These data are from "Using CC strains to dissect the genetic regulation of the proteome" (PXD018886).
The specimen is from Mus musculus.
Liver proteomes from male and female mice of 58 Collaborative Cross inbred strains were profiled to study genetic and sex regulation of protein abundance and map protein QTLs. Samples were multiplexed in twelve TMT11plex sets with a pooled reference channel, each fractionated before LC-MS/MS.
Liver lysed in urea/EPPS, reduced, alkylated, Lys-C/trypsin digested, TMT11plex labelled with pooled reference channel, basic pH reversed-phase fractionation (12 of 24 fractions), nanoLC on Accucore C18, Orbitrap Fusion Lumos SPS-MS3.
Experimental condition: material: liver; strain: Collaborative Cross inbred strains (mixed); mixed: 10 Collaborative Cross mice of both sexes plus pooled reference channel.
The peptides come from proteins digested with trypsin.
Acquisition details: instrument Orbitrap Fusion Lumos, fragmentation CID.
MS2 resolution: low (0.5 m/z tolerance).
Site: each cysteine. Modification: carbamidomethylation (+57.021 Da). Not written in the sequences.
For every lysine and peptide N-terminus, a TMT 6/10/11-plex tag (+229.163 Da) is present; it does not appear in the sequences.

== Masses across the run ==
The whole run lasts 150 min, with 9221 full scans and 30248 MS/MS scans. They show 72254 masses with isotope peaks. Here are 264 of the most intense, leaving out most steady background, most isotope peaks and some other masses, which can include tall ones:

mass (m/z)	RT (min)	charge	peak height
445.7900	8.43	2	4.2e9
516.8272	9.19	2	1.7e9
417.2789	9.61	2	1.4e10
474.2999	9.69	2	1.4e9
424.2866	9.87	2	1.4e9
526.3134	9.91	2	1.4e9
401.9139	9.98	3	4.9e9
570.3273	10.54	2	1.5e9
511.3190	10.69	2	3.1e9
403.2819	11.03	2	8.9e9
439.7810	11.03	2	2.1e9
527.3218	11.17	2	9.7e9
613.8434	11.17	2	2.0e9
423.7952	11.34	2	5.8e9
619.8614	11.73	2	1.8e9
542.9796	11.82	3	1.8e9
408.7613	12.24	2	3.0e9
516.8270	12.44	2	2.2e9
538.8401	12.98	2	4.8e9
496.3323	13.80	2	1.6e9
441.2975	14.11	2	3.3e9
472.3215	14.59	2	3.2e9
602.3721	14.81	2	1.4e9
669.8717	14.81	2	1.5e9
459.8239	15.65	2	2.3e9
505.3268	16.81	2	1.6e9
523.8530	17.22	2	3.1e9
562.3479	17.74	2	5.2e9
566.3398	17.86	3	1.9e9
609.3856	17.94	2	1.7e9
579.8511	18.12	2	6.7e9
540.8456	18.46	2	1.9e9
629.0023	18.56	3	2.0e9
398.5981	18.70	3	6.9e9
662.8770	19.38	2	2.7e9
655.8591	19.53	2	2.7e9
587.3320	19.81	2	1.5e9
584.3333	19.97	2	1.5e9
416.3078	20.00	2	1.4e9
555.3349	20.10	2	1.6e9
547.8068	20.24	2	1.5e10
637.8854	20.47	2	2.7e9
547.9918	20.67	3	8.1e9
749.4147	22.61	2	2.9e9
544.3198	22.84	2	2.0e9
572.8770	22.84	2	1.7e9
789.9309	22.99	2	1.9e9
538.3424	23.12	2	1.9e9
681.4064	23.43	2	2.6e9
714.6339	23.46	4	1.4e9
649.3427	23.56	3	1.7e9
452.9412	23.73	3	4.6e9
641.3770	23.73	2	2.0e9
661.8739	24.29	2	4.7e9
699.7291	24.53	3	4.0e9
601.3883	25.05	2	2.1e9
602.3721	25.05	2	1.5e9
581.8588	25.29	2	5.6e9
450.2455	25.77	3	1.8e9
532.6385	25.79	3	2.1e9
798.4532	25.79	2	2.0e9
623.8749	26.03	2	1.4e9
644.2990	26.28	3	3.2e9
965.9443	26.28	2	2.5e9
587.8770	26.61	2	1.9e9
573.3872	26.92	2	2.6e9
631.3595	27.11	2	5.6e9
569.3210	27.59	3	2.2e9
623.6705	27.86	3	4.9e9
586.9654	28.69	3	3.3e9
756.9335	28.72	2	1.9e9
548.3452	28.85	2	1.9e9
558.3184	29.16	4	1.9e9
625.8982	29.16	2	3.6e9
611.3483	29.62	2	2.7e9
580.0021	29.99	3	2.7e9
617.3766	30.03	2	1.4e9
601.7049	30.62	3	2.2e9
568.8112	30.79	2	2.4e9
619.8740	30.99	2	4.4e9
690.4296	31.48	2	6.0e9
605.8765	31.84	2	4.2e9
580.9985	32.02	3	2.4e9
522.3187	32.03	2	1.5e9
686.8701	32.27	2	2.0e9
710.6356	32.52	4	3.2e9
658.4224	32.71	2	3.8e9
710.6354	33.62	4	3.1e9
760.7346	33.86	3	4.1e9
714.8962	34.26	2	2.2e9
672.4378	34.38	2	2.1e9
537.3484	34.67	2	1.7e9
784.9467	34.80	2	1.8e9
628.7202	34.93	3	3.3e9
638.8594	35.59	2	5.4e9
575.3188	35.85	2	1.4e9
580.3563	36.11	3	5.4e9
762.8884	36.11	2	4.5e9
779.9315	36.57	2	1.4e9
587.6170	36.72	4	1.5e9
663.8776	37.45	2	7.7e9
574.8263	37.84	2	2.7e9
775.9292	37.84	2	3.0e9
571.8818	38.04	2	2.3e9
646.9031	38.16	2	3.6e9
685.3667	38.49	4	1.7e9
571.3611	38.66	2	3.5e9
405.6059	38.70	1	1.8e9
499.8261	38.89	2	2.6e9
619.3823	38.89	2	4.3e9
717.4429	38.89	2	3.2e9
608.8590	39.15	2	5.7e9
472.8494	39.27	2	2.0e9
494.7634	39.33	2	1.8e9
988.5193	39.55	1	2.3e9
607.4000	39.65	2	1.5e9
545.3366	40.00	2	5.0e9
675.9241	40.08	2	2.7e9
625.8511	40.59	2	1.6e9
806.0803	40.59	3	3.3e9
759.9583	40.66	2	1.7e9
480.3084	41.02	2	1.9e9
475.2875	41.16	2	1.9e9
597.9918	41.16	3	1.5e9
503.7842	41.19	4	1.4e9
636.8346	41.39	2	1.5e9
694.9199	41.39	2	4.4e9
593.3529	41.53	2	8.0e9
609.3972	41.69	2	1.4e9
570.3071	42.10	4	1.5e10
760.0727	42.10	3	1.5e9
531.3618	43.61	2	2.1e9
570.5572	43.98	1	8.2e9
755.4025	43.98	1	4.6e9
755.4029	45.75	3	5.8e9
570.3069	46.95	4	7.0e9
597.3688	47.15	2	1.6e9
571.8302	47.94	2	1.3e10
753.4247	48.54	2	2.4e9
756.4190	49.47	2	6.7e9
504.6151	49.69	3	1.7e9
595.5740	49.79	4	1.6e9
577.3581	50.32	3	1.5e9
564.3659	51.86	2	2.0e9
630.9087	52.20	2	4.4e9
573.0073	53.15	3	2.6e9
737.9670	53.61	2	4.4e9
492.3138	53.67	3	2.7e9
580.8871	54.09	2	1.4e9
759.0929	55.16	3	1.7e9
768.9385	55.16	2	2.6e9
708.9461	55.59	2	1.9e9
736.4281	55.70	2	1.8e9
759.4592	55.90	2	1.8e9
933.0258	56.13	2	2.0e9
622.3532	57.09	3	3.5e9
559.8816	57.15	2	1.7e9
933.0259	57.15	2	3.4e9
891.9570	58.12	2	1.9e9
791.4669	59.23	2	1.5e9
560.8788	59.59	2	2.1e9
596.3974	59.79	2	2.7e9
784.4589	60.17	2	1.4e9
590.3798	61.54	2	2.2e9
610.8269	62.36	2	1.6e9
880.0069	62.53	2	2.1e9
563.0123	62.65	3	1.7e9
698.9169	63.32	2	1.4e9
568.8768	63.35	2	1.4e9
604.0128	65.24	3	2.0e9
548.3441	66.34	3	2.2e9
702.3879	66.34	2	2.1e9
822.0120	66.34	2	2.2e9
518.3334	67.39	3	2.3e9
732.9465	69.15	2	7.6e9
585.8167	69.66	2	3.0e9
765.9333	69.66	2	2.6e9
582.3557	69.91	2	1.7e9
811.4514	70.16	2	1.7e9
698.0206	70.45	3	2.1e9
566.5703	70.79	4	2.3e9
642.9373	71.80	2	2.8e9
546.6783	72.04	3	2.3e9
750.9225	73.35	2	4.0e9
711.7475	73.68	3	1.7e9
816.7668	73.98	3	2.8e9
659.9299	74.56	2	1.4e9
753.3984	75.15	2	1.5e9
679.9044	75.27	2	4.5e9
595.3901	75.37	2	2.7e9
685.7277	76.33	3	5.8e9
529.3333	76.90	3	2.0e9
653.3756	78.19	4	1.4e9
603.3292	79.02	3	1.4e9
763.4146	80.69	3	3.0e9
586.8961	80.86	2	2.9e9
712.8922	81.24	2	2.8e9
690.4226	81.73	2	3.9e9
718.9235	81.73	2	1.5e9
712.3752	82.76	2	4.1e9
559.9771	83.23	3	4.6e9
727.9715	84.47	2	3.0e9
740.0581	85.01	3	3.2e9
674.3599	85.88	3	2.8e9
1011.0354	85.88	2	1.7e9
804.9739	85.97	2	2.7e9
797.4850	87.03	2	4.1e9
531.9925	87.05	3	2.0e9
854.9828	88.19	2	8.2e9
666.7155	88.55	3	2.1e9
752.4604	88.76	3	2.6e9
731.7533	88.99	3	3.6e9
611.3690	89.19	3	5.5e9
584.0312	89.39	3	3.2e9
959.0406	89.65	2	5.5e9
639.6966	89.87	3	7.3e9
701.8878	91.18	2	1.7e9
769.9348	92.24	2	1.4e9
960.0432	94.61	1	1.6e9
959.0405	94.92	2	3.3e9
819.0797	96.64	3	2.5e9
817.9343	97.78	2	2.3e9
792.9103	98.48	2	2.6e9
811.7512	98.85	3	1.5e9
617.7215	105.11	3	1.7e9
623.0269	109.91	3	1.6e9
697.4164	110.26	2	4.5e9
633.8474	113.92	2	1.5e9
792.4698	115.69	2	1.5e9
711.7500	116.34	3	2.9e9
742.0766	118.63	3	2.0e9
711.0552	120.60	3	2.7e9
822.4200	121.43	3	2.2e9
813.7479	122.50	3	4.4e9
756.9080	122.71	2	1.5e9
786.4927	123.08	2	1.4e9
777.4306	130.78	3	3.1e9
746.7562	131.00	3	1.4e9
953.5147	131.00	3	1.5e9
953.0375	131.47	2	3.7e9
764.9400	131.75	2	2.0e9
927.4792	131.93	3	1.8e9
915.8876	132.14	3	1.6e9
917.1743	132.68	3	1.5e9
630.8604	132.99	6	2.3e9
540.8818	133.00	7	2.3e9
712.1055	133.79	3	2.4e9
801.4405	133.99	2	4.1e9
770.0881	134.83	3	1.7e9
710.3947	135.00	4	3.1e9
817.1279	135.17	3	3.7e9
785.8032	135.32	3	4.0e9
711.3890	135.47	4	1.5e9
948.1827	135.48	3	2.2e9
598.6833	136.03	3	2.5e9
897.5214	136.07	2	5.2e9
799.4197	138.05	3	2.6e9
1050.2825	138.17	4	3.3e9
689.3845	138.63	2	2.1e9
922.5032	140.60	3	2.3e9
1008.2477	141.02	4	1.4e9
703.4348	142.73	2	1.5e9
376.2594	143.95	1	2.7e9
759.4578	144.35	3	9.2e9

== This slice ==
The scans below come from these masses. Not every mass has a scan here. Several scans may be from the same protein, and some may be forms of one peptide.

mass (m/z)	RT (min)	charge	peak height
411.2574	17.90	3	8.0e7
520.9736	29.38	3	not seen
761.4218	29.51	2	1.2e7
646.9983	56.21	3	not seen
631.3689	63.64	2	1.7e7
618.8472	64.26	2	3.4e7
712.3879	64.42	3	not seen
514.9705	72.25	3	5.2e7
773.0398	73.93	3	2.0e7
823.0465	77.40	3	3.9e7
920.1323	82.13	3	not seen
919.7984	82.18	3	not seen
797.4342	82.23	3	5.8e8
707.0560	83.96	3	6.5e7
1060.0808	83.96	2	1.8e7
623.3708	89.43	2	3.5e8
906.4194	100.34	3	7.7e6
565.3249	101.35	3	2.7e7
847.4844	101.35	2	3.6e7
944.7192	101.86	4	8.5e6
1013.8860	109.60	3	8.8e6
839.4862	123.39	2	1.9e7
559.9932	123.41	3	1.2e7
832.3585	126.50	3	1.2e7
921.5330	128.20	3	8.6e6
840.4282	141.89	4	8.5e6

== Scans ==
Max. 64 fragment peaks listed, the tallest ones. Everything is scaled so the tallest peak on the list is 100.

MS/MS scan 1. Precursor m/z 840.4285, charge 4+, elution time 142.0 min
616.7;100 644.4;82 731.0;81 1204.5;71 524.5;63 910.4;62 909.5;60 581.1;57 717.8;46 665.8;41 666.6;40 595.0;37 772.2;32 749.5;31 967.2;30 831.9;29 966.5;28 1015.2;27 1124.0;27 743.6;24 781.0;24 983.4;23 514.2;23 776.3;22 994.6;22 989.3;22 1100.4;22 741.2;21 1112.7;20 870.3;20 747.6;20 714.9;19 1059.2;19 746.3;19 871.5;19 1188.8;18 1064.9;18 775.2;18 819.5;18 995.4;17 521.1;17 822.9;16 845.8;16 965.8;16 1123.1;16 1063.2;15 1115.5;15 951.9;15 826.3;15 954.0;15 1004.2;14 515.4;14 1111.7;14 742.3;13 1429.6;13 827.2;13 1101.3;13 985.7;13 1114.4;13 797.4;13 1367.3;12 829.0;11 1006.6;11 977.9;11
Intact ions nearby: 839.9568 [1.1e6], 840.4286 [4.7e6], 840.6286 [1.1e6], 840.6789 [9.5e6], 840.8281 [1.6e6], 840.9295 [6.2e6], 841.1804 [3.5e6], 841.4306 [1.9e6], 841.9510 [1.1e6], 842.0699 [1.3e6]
Ion assignments:
mz,ion
514.2,y4
741.2,y6 +NL
870.3,y7 +E
983.4,y8 +L
1114.4,y9 +M
714.9,y12^2 +GQE
1015.2,y17^2
1064.9,y18^2 +V
1100.4,y19^2 +A
524.5,b7^2
581.1,b8^2 +I
616.7,b9^2 +A
665.8,b10^2 +V
781.0,b12^2 +ET
845.8,b13^2 +E
909.5,b14^2 +Q
994.6,b16^2 +IG
1123.1,b18^2 +QE
1188.8,b19^2 +M
985.7,b16-H2O^2
966.5,y8-NH3 or b15^2
742.3,y6+i
Likeliest peptide: RLEAGYQIAVETEQIGQEMLENLSHDR
Certainty: 99%

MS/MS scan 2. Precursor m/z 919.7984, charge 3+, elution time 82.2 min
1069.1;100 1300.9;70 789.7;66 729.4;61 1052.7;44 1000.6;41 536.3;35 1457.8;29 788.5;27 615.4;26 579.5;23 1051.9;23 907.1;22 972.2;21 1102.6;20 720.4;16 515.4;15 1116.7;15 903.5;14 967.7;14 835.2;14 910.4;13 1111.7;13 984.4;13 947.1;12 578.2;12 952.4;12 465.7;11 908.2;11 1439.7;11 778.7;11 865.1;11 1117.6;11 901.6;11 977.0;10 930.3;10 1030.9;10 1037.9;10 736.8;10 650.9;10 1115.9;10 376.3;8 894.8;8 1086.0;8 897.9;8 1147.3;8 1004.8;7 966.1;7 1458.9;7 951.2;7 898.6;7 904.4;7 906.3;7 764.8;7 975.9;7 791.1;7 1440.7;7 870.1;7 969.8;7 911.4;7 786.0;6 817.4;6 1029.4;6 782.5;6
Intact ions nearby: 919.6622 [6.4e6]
Ion assignments:
mz,ion
376.3,y1 +K
536.3,y2 +C
952.4,y6
1457.8,y11
729.4,y11^2
764.8,y12^2 +A
865.1,y14^2 +EA
817.4,b5
930.3,b6 +L
1300.9,b10
650.9,b10^2
778.7,b13^2 +PGT
903.5,b15^2 +SY
947.1,b16^2 +S
1004.8,b17^2 +D
720.4,y11-H2O^2
1102.6,b19-H2O^2
1458.9,y11+i
Likeliest peptide: CEIQGLVEAAPGTSYSDTICK
Certainty: 99%

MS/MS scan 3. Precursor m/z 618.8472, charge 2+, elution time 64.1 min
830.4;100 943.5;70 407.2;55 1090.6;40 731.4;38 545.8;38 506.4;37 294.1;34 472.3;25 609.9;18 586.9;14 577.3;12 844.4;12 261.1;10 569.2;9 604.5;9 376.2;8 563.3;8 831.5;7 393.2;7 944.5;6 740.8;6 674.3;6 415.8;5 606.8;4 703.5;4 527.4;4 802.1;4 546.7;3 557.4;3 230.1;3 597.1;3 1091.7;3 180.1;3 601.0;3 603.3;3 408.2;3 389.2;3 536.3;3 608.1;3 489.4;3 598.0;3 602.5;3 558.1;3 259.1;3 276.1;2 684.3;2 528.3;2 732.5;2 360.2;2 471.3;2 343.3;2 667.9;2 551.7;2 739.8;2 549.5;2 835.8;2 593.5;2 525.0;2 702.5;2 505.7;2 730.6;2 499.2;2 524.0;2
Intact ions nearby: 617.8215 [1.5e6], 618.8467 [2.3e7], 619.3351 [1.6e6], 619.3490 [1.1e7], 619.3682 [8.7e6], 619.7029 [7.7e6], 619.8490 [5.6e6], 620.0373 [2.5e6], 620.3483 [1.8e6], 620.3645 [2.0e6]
Ion assignments:
mz,ion
294.1,y2 +M(+15.99)Q
407.2,y3 +L
577.3,y5 +AV
674.3,y6 +P
731.4,y7 +G
844.4,y8 +L
393.2,b1 +Y
563.3,b3 +LG
830.4,b6 +PAV
943.5,b7 +L
1090.6,b8 +M(+15.99)
276.1,y2-H2O
389.2,y3-H2O
703.5,a5
506.4,b2 or y4
609.9,parent-H2O^2
408.2,y3+i
732.5,y7+i
831.5,b6+i
944.5,b7+i
1091.7,b8+i
Likeliest peptide: YLGPAVLM(+15.99)Q
Certainty: 99%

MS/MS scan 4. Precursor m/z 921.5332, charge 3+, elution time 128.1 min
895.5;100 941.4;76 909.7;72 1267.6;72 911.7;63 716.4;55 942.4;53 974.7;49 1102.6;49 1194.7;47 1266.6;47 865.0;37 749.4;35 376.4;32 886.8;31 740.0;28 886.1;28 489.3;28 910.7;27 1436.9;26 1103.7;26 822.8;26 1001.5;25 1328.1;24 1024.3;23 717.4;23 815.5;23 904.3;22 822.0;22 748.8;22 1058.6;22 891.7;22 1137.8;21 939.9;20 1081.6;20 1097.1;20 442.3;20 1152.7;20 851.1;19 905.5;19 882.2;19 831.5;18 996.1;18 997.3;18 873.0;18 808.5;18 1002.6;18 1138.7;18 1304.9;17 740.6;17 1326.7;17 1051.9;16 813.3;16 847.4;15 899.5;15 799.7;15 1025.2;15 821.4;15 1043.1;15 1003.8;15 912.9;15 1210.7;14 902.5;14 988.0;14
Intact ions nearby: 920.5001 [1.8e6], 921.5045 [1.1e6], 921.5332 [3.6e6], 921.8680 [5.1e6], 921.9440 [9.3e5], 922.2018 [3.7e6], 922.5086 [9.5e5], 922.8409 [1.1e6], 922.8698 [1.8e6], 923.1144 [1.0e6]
Ion assignments:
mz,ion
376.4,y1 +K
489.3,y2 +L
716.4,y4 +NL
815.5,y5 +V
1001.5,y7 +DA
1102.6,y8 +T
1326.7,y10 +SH
749.4,y12^2 +GL
911.7,y15^2 +PLD
1210.7,y21^2
442.3,b2 +IV
813.3,b6
941.4,b7 +Q
1266.6,b10 +PLD
1436.9,b12 +GL
974.7,b17^2
1024.3,b18^2 +V
1137.8,b20^2 +NL
822.0,b14-H2O^2
717.4,y4+i
942.4,b7+i
1002.6,y7+i
1103.7,y8+i
Likeliest peptide: IVSINGQPLDGLSHTDAVNLLK
Certainty: 99%

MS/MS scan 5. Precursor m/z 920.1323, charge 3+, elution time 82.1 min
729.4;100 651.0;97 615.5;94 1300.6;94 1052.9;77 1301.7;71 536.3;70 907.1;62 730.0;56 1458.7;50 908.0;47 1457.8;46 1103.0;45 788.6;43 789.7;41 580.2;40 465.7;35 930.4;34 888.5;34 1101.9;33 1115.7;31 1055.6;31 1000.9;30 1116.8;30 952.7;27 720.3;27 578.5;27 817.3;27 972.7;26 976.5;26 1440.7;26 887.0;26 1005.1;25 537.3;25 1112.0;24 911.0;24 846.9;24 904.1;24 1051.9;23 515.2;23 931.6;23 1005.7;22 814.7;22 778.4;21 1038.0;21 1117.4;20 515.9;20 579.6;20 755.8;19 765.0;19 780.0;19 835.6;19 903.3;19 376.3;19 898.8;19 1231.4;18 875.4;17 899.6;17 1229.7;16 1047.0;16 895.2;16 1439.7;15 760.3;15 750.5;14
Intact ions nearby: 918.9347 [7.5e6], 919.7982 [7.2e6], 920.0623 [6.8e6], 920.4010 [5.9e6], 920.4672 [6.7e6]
Ion assignments:
mz,ion
376.3,y1 +K
536.3,y2 +C
750.5,y4 +TI
952.7,y6 +SD
1115.7,y7 +Y
1457.8,y11
729.4,y11^2
765.0,y12^2 +A
760.3,b4
817.3,b5 +G
930.4,b6 +L
1229.7,b9 +VEA
1300.6,b10 +A
651.0,b10^2
778.4,b13^2 +PGT
1440.7,y11-NH3
537.3,y2+i
1301.7,b10+i
1458.7,y11+i
Likeliest peptide: CEIQGLVEAAPGTSYSDTICK picked at isotope +1
Certainty: 99%

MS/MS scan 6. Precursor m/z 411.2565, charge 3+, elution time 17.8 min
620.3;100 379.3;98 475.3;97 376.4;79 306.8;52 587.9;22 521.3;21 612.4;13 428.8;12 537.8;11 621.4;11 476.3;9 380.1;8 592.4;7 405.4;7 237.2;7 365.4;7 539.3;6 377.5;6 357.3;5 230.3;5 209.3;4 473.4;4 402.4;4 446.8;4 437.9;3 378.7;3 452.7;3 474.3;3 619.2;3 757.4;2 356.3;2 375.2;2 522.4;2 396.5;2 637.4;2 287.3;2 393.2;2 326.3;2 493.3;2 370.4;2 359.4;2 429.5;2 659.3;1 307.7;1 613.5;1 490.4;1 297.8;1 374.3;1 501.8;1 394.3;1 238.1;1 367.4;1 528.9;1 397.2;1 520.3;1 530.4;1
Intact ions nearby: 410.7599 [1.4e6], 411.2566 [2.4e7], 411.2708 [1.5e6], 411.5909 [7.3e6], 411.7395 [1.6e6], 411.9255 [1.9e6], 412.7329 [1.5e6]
Ion assignments:
mz,ion
376.4,y1 +K
475.3,y2 +V
612.4,y3 +H
306.8,y3^2
473.4,y6^2 +SFV
521.3,b3 +GSF
620.3,b4 +V
757.4,b5 +H
379.3,b5^2
428.8,b6^2 +V
377.5,y1+i
476.3,y2+i
522.4,b3+i
613.5,y3+i
621.4,b4+i
Likeliest peptide: GSFVHVK
Certainty: 99%

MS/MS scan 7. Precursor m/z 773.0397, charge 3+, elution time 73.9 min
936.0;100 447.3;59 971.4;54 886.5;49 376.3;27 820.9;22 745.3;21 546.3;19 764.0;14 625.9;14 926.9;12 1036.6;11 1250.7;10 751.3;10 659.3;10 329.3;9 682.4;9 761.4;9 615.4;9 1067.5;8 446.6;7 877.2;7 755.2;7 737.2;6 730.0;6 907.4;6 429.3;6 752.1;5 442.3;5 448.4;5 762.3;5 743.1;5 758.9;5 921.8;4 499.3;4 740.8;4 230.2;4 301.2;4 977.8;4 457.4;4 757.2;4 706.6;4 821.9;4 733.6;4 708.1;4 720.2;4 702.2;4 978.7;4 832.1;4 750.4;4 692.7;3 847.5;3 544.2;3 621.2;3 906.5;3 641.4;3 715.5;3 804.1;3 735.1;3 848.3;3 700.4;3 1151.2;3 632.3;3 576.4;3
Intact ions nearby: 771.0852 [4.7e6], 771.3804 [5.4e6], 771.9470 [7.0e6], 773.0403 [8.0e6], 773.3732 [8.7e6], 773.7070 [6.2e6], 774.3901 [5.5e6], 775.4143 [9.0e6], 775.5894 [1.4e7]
Ion assignments:
mz,ion
376.3,y1 +K
447.3,y2 +A
546.3,y3 +V
907.4,y6 +DDM
1067.5,y7 +C
641.4,y9^2 +DV
457.4,b2 +NL
615.4,b4 +SA
1036.6,b8
576.4,b9^2 +D
1250.7,b10 +V
625.9,b10^2
820.9,b13^2 +CDD
886.5,b14^2 +M
936.0,b15^2 +V
971.4,b16^2 +A
926.9,b15-H2O^2
448.4,y2+i
Likeliest peptide: NLSACGGFDVCDDMVAK
Certainty: 99%

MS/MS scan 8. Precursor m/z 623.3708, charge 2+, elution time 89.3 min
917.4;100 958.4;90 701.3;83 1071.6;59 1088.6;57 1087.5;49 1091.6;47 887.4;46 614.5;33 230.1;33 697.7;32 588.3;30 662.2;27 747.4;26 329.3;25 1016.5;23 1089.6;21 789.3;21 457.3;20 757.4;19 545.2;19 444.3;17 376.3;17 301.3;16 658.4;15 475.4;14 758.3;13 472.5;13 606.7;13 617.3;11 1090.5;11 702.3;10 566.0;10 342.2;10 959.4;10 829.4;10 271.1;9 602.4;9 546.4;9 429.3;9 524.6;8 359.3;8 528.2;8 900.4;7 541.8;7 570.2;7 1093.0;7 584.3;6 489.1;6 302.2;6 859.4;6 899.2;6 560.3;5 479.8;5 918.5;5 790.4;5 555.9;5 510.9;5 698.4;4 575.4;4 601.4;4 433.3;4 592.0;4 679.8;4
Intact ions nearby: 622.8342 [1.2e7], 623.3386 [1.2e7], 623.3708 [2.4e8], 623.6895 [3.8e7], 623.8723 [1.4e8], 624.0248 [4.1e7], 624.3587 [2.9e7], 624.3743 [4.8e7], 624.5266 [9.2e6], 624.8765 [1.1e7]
Ion assignments:
mz,ion
359.3,y3 +ALR
545.2,y4 +W
658.4,y5 +L
789.3,y6 +M
917.4,y7 +Q
329.3,b1 +V
457.3,b2 +Q
588.3,b3 +M
701.3,b4 +L
887.4,b5 +W
958.4,b6 +A
1071.6,b7 +L
271.1,y2-NH3
342.2,y3-NH3
528.2,y4-NH3
900.4,y7-NH3
570.2,b3-H2O
301.3,a1
429.3,a2
560.3,a3
859.4,a5
614.5,parent-H2O^2
546.4,y4+i
702.3,b4+i
790.4,y6+i
918.5,y7+i
959.4,b6+i
Likeliest peptide: VQMLWALR
Certainty: 99%

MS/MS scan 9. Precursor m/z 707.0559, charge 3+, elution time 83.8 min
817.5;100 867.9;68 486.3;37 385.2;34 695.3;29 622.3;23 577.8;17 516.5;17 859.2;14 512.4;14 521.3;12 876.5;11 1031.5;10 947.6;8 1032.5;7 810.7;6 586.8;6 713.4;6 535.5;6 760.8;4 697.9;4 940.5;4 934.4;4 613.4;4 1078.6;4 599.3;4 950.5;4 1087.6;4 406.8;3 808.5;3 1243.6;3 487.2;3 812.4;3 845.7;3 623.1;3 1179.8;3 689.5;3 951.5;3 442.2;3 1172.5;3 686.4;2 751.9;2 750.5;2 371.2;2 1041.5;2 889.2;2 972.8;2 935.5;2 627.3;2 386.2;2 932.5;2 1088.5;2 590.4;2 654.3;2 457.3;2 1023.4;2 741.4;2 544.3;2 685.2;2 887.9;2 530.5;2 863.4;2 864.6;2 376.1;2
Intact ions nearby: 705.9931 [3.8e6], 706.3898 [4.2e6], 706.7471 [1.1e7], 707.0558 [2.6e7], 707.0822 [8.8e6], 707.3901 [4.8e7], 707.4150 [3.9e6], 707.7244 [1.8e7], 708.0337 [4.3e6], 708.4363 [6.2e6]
Ion assignments:
mz,ion
385.2,y3 +PLR
486.3,y4 +T
599.3,y5 +I
713.4,y6 +N
876.5,y7 +Y
947.6,y8 +A
1078.6,y9 +M
590.4,y10^2 +T
442.2,b2 +VL
627.3,b4 +GQ
741.4,b5 +N
812.4,b6 +A
940.5,b7 +Q
1041.5,b8 +T
521.3,b8^2
586.8,b9^2 +M
1243.6,b10 +A
622.3,b10^2
760.8,b12^2 +YN
817.5,b13^2 +I
867.9,b14^2 +T
512.4,b8-H2O^2
577.8,b9-H2O^2
859.2,b14-H2O^2
386.2,y3+i
487.2,y4+i
Likeliest peptide: VLGQNAQTMAYNITPLR
Certainty: 99%

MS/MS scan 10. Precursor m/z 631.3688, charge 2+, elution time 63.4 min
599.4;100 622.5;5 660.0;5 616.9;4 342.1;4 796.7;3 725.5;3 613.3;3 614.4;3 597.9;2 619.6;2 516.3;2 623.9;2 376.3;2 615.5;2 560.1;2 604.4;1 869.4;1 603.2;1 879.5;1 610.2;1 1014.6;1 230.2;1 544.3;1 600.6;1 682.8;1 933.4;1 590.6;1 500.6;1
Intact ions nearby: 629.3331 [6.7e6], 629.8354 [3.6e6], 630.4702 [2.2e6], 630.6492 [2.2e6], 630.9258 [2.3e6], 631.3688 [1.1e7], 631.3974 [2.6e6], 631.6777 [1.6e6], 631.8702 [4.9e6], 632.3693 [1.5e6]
Ion assignments:
mz,ion
342.1,y3-NH3
622.5,parent-H2O^2
Likeliest peptide: VQM(+15.99)LWALR
Certainty: 90%

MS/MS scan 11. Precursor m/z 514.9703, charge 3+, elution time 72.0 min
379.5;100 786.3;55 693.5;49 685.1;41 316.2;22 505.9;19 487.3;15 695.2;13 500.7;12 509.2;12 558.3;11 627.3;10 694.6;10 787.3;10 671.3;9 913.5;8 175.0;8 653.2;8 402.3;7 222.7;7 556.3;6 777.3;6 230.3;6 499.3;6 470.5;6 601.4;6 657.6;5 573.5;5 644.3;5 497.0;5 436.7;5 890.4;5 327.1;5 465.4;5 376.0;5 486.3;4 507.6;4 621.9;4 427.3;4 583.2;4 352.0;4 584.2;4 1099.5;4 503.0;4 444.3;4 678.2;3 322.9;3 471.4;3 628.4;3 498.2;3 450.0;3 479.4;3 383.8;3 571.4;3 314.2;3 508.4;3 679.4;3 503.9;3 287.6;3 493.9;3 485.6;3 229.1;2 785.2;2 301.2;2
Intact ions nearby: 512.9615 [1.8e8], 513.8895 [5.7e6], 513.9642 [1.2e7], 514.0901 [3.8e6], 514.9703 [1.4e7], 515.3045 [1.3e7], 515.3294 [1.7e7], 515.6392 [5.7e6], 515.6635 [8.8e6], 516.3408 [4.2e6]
Ion assignments:
mz,ion
175.0,y1 +R
444.3,y3 +LR
573.5,y4 +E
644.3,y5 +A
379.5,y6^2 +I
436.7,y7^2 +D
621.9,y10^2 +WAL
301.2,b1 +A
487.3,b2 +W
558.3,b3 +A
671.3,b4 +L
786.3,b5 +D
1099.5,b8 +IAE
685.1,b10^2 +LR
627.3,y5-NH3
509.2,parent-H2O^3
628.4,y5-NH3+i
787.3,b5+i
Likeliest peptide: AWALDIAELRR
Certainty: 99%

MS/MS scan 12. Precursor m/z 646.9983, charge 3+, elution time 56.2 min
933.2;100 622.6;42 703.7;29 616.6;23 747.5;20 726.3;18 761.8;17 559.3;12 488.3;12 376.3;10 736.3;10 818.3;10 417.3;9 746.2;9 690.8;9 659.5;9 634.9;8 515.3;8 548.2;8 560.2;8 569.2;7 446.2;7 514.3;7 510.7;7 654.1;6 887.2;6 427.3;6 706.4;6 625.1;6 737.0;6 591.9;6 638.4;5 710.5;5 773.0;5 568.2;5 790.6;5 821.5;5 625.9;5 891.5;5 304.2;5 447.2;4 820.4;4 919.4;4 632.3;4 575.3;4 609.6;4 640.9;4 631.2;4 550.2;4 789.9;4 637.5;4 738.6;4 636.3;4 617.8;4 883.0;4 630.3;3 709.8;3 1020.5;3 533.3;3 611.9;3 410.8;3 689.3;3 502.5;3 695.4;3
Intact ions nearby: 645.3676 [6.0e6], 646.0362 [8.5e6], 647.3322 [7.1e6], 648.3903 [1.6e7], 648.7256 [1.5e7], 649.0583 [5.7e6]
Ion assignments:
mz,ion
304.2,y2 +ER
417.3,y3 +L
488.3,y4 +A
559.3,y5 +A
630.3,y6 +A
919.4,y8 +EC
706.4,b4
820.4,b5 +N
891.5,b6 +A
1020.5,b7 +E
690.8,b10^2 +ECA
726.3,b11^2 +A
761.8,b12^2 +A
818.3,b13^2 +L
Likeliest peptide: LYTVNAEECAAALER
Certainty: 90%

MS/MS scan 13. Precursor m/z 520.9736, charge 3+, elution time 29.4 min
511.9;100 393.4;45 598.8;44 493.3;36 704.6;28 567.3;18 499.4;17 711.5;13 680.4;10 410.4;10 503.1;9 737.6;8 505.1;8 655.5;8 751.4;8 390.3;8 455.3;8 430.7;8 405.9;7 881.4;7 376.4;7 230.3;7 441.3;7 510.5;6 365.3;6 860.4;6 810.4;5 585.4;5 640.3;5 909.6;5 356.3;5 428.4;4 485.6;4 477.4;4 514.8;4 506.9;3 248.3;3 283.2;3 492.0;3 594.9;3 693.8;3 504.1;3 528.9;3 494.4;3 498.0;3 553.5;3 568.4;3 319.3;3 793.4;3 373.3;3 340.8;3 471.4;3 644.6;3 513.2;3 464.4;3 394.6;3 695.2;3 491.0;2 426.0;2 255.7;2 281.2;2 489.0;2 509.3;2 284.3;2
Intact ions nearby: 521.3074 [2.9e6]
Ion assignments:
mz,ion
373.3,y3 +VVR
567.3,y5 +GH
680.4,y6 +I
340.8,y6^2
751.4,y7 +A
376.4,y7^2
640.3,b4
711.5,b5 +A
810.4,b6 +V
881.4,b7 +A
594.9,b10^2 +IGH
493.3,b3-H2O or y4-NH3
568.4,y5+i
Likeliest peptide: PSPEAVAIGHVVR
Certainty: 99%

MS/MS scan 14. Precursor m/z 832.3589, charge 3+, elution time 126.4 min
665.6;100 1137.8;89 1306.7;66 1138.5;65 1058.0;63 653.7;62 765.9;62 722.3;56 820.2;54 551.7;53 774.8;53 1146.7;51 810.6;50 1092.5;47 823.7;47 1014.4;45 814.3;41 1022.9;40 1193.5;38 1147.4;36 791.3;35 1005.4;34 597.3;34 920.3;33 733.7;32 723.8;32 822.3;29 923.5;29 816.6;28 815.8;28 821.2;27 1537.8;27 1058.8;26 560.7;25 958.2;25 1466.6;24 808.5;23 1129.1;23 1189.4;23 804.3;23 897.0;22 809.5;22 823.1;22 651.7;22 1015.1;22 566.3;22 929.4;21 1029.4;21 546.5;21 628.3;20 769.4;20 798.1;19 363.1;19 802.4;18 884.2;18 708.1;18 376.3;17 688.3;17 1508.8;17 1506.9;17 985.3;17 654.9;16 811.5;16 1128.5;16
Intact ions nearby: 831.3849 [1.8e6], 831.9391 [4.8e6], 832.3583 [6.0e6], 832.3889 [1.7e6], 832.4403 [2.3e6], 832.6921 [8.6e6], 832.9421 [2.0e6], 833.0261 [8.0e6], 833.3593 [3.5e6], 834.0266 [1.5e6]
Ion assignments:
mz,ion
363.1,y3 +CPS
798.1,y7
958.2,y8 +C
1029.4,y9 +A
1189.4,y10 +C
628.3,b4
791.3,b5 +Y
920.3,b6 +E
1193.5,b8 +CI
1306.7,b9 +L
653.7,b9^2
1466.6,b10 +C
733.7,b10^2
769.4,b11^2 +A
929.4,b13^2 +CC
1146.7,b17^2
1014.4,b15-H2O^2
1058.0,b16-H2O^2
1137.8,b17-H2O^2
Likeliest peptide: LDGLYECILCACCSTSCPS
Certainty: 90%

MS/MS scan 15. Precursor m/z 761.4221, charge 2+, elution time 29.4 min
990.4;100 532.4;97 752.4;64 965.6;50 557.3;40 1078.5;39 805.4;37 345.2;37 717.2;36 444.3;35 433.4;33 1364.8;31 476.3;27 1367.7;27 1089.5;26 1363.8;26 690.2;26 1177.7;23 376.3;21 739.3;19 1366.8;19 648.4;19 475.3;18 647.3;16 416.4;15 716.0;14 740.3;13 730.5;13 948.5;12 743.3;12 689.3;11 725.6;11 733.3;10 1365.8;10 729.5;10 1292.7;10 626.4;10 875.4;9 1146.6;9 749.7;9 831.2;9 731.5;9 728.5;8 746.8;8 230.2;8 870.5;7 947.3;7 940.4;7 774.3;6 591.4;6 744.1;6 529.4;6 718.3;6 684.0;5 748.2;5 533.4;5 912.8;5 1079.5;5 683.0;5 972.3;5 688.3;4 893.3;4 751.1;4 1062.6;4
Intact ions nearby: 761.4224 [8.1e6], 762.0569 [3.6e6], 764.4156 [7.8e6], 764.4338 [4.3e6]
Ion assignments:
mz,ion
376.3,y1 +K
433.4,y2 +G
532.4,y3 +V
647.3,y4 +D
805.4,y6 +GT
965.6,y7 +C
1078.5,y8 +L
1177.7,y9 +V
345.2,b1 +D
444.3,b2 +V
557.3,b3 +L
717.2,b4 +C
774.3,b5 +G
875.4,b6 +T
990.4,b7 +D
1089.5,b8 +V
1146.6,b9 +G
947.3,y7-H2O
948.5,y7-NH3
972.3,b7-H2O
529.4,a3
689.3,a4
416.4,a2 or y2-NH3
752.4,parent-H2O^2
533.4,y3+i
718.3,b4+i
1079.5,y8+i
Likeliest peptide: DVLCGTDVGK
Certainty: 99%

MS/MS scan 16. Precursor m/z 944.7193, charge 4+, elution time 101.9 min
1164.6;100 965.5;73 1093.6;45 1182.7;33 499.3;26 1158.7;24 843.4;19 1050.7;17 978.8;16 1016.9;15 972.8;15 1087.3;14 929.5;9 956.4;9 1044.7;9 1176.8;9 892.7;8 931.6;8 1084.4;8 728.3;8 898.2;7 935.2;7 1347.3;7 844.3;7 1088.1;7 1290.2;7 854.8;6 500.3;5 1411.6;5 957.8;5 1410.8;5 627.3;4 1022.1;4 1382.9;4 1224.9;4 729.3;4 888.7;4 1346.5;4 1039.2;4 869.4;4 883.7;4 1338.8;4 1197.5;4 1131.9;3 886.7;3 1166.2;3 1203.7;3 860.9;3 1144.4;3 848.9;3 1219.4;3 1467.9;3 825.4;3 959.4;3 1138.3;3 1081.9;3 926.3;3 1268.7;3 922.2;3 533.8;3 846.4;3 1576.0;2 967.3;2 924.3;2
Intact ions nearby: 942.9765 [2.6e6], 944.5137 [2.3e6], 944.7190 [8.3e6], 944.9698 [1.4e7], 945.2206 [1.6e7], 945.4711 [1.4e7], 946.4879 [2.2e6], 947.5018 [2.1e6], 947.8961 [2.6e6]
Ion assignments:
mz,ion
499.3,y5
627.3,y6 +Q
728.3,y7 +T
843.4,y8 +D
956.4,y9 +L
1084.4,y10 +Q
1197.5,y11 +L
1144.4,b19^2
1346.5,b22^2 +QYL
1410.8,b23^2 +Q
825.4,y8-H2O
924.3,b7-H2O
500.3,y5+i
729.3,y7+i
844.3,y8+i
Likeliest peptide: NGNPNSEGLPSWPVLDHDEQYLQLDTQPAVGR
Certainty: 90%

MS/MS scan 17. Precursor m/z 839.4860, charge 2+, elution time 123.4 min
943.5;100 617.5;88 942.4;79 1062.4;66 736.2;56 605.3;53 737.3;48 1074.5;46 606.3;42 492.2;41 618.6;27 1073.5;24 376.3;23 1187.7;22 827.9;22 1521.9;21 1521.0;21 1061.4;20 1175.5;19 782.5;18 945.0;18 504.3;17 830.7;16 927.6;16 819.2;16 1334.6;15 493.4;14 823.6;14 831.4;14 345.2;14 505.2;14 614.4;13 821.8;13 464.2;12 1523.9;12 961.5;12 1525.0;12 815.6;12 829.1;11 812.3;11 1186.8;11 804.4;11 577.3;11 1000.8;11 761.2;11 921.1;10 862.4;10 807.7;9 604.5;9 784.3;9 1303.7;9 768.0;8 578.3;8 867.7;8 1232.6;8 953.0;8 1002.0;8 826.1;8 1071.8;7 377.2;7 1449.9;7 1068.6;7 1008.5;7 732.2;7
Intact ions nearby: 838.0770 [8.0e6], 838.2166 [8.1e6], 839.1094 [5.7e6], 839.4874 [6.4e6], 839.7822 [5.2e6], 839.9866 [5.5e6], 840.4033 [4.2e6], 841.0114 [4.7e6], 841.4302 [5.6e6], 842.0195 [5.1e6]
Ion assignments:
mz,ion
376.3,y1 +K
504.3,y3 +GA
617.5,y4 +L
732.2,y5 +D
942.4,y7 +PL
1073.5,y8 +M
1186.8,y9 +I
345.2,b1 +D
492.2,b2 +F
605.3,b3 +I
736.2,b4 +M
1061.4,b7 +PLD
464.2,a2
577.3,a3
830.7,parent-H2O^2
377.2,y1+i
618.6,y4+i
Likeliest peptide: DFIMPLDLGAK
Certainty: 99%

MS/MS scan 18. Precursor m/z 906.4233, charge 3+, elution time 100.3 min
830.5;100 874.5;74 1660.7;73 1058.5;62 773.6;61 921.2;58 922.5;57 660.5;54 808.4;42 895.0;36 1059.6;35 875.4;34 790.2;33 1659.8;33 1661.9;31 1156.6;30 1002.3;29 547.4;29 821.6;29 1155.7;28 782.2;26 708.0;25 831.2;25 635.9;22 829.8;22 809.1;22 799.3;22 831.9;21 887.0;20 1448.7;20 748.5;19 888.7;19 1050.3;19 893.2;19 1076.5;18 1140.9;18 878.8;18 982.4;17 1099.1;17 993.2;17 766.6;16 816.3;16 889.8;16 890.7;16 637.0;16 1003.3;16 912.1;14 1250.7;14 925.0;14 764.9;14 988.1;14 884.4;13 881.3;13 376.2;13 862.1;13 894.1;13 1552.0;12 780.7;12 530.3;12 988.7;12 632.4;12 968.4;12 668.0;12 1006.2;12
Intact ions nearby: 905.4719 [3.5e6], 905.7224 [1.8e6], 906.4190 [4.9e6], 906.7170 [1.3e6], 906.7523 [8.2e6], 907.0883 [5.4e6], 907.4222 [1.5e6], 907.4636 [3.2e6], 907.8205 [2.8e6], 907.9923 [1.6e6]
Ion assignments:
mz,ion
1006.2,y17^2
1099.1,y18^2 +W
808.4,b5
1155.7,b8 +LHP
635.9,b9^2 +D
708.0,b11^2 +SG
764.9,b12^2 +N
968.4,b15^2 +MFE
895.0,b14-H2O^2
821.6,b13-H2O^2 or y14-H2O^2
830.5,y14^2 or b13^2
1058.5,y8 or b7
1659.8,b13 or y14
Likeliest peptide: GSFWTLHPDSGNMFENGCYLR
Certainty: 99%

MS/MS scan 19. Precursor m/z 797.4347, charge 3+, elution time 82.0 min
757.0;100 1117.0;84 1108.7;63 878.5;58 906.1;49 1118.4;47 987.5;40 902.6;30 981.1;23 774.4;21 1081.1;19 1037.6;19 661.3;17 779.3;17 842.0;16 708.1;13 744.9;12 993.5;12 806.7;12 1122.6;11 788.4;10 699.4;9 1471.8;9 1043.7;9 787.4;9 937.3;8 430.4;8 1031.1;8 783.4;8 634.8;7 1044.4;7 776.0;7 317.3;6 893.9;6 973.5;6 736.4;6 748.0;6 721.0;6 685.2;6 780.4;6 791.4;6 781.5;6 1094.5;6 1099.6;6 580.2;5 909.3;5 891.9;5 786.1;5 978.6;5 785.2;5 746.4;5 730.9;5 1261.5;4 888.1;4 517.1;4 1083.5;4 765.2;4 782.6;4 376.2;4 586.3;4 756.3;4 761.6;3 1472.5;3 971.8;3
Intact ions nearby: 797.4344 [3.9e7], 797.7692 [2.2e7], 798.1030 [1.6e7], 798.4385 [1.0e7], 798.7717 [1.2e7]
Ion assignments:
mz,ion
580.2,y4
708.1,y5 +Q
779.3,y6 +A
878.5,y7 +V
993.5,y8 +D
1122.6,y9 +E
744.9,y12^2 +PIR
893.9,y15^2 +GIQ
981.1,y17^2 +SS
1037.6,y18^2 +I
317.3,b1 +S
430.4,b2 +I
517.1,b3 +S
661.3,b5 +SG
774.4,b6 +I
902.6,b7 +Q
634.8,b10^2 +PIR
699.4,b11^2 +E
757.0,b12^2 +D
806.7,b13^2 +V
842.0,b14^2 +A
906.1,b15^2 +Q
987.5,b16^2 +Y
1108.7,b18^2 +IE
1471.8,y12-NH3
586.3,b4-H2O
756.3,b6-H2O
780.4,y6+i
Likeliest peptide: SISSGIQPIREDVAQYIER
Certainty: 99%

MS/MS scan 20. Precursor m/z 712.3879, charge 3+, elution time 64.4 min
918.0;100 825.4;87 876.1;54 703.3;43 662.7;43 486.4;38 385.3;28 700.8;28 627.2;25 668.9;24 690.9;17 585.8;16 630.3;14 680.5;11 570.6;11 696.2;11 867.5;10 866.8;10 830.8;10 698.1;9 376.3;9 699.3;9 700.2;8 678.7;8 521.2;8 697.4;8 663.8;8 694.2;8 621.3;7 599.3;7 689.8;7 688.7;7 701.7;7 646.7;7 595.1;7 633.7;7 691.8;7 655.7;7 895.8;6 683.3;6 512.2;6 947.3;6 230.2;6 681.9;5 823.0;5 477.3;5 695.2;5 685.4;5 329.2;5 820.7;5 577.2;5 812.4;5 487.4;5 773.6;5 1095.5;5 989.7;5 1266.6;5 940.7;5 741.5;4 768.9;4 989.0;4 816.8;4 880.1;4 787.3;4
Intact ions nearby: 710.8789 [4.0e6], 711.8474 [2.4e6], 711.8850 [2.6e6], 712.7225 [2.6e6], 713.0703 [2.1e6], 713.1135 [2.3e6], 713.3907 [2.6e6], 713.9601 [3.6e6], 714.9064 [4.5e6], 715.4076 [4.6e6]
Relative to scan 9, this peptide measures about 16.00 Da heavier. Shared peaks include scan 9's b4, b5, b6, b8^2, y3, y4, y5 and y8. Shifted by that mass, divided by the ion's charge: that scan's b10^2 to 630.3, b12^2 to 768.9, b13^2 to 825.4, b14^2 to 876.1.
Ion assignments:
mz,ion
385.3,y3 +PLR
486.4,y4 +T
599.3,y5 +I
947.3,y8 +AYN
662.7,y11^2 +QTM(+15.99)
698.1,y12^2 +A
329.2,b1 +V
627.2,b4 +LGQ
741.5,b5 +N
812.4,b6 +A
521.2,b8^2 +QT
630.3,b10^2 +M(+15.99)A
768.9,b12^2 +YN
825.4,b13^2 +I
876.1,b14^2 +T
696.2,y6-NH3
512.2,b8-H2O^2
585.8,b9-H2O^2
703.3,b11-H2O^2
866.8,b14-H2O^2
487.4,y4+i
Likeliest peptide: VLGQNAQTM(+15.99)AYNITPLR
Certainty: 99%

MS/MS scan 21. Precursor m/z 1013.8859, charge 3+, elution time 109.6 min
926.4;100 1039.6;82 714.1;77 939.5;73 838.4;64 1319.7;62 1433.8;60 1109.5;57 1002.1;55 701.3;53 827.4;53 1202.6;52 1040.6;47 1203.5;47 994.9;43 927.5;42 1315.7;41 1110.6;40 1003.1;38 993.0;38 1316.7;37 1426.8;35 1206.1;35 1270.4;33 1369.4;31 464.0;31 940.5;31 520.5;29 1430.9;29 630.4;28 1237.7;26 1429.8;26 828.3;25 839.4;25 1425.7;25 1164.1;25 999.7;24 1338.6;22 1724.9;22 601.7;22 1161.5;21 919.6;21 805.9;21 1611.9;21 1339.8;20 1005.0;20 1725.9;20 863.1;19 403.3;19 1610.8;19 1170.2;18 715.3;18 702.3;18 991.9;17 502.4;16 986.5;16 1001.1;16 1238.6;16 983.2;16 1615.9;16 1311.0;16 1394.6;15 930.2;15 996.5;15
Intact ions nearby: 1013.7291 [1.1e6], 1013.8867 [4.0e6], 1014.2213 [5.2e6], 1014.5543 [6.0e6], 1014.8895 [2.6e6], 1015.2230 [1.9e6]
Ion assignments:
mz,ion
403.3,y3 +VER
630.4,y5 +QV
701.3,y6 +A
838.4,y7 +H
939.5,y8 +T
1109.5,y10 +GL
1237.7,y11 +Q
1338.6,y12 +T
1425.7,y13 +S
1610.8,y15 +GQ
805.9,y15^2
1724.9,y16 +N
863.1,y16^2
919.6,y17^2 +I
1001.1,y18^2 +Y
1164.1,y21^2 +LVL
827.4,b6
926.4,b7 +V
1039.6,b8 +L
520.5,b8^2
1202.6,b9 +Y
1315.7,b10 +I
1429.8,b11 +N
994.9,b17^2
1170.2,b20^2 +LTH
1206.1,b21^2 +A
1319.7,b23^2 +QV
702.3,y6+i
828.3,b6+i
839.4,y7+i
927.5,b7+i
940.5,y8+i
1040.6,b8+i
1110.6,y10+i
1203.5,b9+i
1238.6,y11+i
1316.7,b10+i
1339.8,y12+i
1611.9,y15+i
1725.9,y16+i
Likeliest peptide: LQAGDLVLYINGQSTQGLTHAQVVER
Certainty: 99%

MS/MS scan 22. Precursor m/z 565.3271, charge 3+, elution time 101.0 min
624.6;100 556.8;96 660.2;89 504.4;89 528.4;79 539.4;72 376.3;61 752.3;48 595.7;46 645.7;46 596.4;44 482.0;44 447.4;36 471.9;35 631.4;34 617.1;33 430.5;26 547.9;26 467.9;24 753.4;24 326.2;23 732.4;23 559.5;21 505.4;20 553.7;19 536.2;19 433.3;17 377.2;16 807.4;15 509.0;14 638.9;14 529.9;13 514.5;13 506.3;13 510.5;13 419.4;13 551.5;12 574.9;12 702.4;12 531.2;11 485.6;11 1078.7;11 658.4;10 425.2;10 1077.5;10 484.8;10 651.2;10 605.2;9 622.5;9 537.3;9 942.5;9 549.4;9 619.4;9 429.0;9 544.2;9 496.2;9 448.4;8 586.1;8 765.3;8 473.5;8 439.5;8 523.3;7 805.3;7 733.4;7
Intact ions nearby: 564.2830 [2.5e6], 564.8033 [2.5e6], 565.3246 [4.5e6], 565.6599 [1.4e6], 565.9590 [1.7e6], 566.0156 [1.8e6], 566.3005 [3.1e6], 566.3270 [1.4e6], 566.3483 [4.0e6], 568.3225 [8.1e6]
Against scan 17, the neutral mass is about 16.00 Da heavier. Shared peaks include scan 17's b3, y1, y3, y5 and y7. Moved by the same mass: that scan's b4 to 752.3, b7 to 1077.5.
Ion assignments:
mz,ion
376.3,y1 +K
447.4,y2 +A
504.4,y3 +G
732.4,y5 +DL
942.5,y7 +PL
471.9,y7^2
605.2,b3 +DFI
752.3,b4 +M(+15.99)
425.2,b5^2 +P
482.0,b6^2 +L
1077.5,b7 +D
539.4,b7^2
595.7,b8^2 +L
624.6,b9^2 +G
660.2,b10^2 +A
559.5,parent-H2O^3
377.2,y1+i
448.4,y2+i
505.4,y3+i
733.4,y5+i
753.4,b4+i
Likeliest peptide: DFIM(+15.99)PLDLGAK
Certainty: 99%

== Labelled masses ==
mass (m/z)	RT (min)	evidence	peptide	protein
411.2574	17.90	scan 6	GSFVHVK	Ces2a
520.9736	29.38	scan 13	PSPEAVAIGHVVR	Magix
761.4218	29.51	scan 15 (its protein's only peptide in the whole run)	DVLCGTDVGK	Nfx1 (rests on one peptide)
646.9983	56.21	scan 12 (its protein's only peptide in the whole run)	LYTVNAEECAAALER	Eci3 (rests on one peptide)
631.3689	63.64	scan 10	VQM(+15.99)LWALR	D2hgdh
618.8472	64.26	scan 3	YLGPAVLM(+15.99)Q	Sdhb
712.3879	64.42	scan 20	VLGQNAQTM(+15.99)AYNITPLR	Csde1
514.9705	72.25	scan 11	AWALDIAELRR	Gpt
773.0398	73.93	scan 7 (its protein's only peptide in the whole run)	NLSACGGFDVCDDMVAK	Heatr3 (rests on one peptide)
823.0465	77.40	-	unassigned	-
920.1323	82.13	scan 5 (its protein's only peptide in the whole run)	CEIQGLVEAAPGTSYSDTICK picked at isotope +1	Ltbr (rests on one peptide)
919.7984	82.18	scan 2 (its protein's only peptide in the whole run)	CEIQGLVEAAPGTSYSDTICK	Ltbr (rests on one peptide)
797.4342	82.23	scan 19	SISSGIQPIREDVAQYIER	Gpt
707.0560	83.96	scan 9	VLGQNAQTMAYNITPLR	Csde1
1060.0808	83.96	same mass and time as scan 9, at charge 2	VLGQNAQTMAYNITPLR	Csde1
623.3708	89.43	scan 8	VQMLWALR	D2hgdh
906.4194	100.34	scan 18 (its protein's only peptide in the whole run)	GSFWTLHPDSGNMFENGCYLR	Foxa2 (rests on one peptide)
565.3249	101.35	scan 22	DFIM(+15.99)PLDLGAK	D2hgdh
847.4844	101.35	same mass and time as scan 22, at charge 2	DFIM(+15.99)PLDLGAK	D2hgdh
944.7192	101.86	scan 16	NGNPNSEGLPSWPVLDHDEQYLQLDTQPAVGR	Ces2a
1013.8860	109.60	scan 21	LQAGDLVLYINGQSTQGLTHAQVVER	Magix
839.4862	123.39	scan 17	DFIMPLDLGAK	D2hgdh
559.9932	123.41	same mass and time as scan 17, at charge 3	DFIMPLDLGAK	D2hgdh
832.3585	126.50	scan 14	LDGLYECILCACCSTSCPS	Sdhb
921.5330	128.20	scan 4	IVSINGQPLDGLSHTDAVNLLK	Patj
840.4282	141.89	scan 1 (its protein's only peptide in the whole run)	RLEAGYQIAVETEQIGQEMLENLSHDR	Vti1a (rests on one peptide)

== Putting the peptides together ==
- Scans 3 and 14: 2 peptides of Succinate dehydrogenase [ubiquinone] iron-sulfur subunit, mitochondrial (Sdhb, Q9CQA3). These scans cover residues 182-200 and 208-216 of its 282 residues.
- Scans 6 and 16: 2 peptides of Pyrethroid hydrolase Ces2a (Ces2a, Q8QZR3). These scans cover residues 43-49 and 496-527 of its 558 residues.
- Scans 8, 10, 17 and 22: 2 peptides of D-2-hydroxyglutarate dehydrogenase, mitochondrial (D2hgdh, Q8CIM3). These scans cover residues 199-209 and 393-400 of its 535 residues.
- Scans 11 and 19: 2 peptides of Alanine aminotransferase 1 (Gpt, Q8QZR5). These scans cover residues 124-142 and 213-223 of its 496 residues.
- Scans 13 and 21: 2 peptides of PDZ domain-containing protein MAGIX (Magix, Q4KL35). These scans cover residues 171-196 and 260-272 of its 324 residues.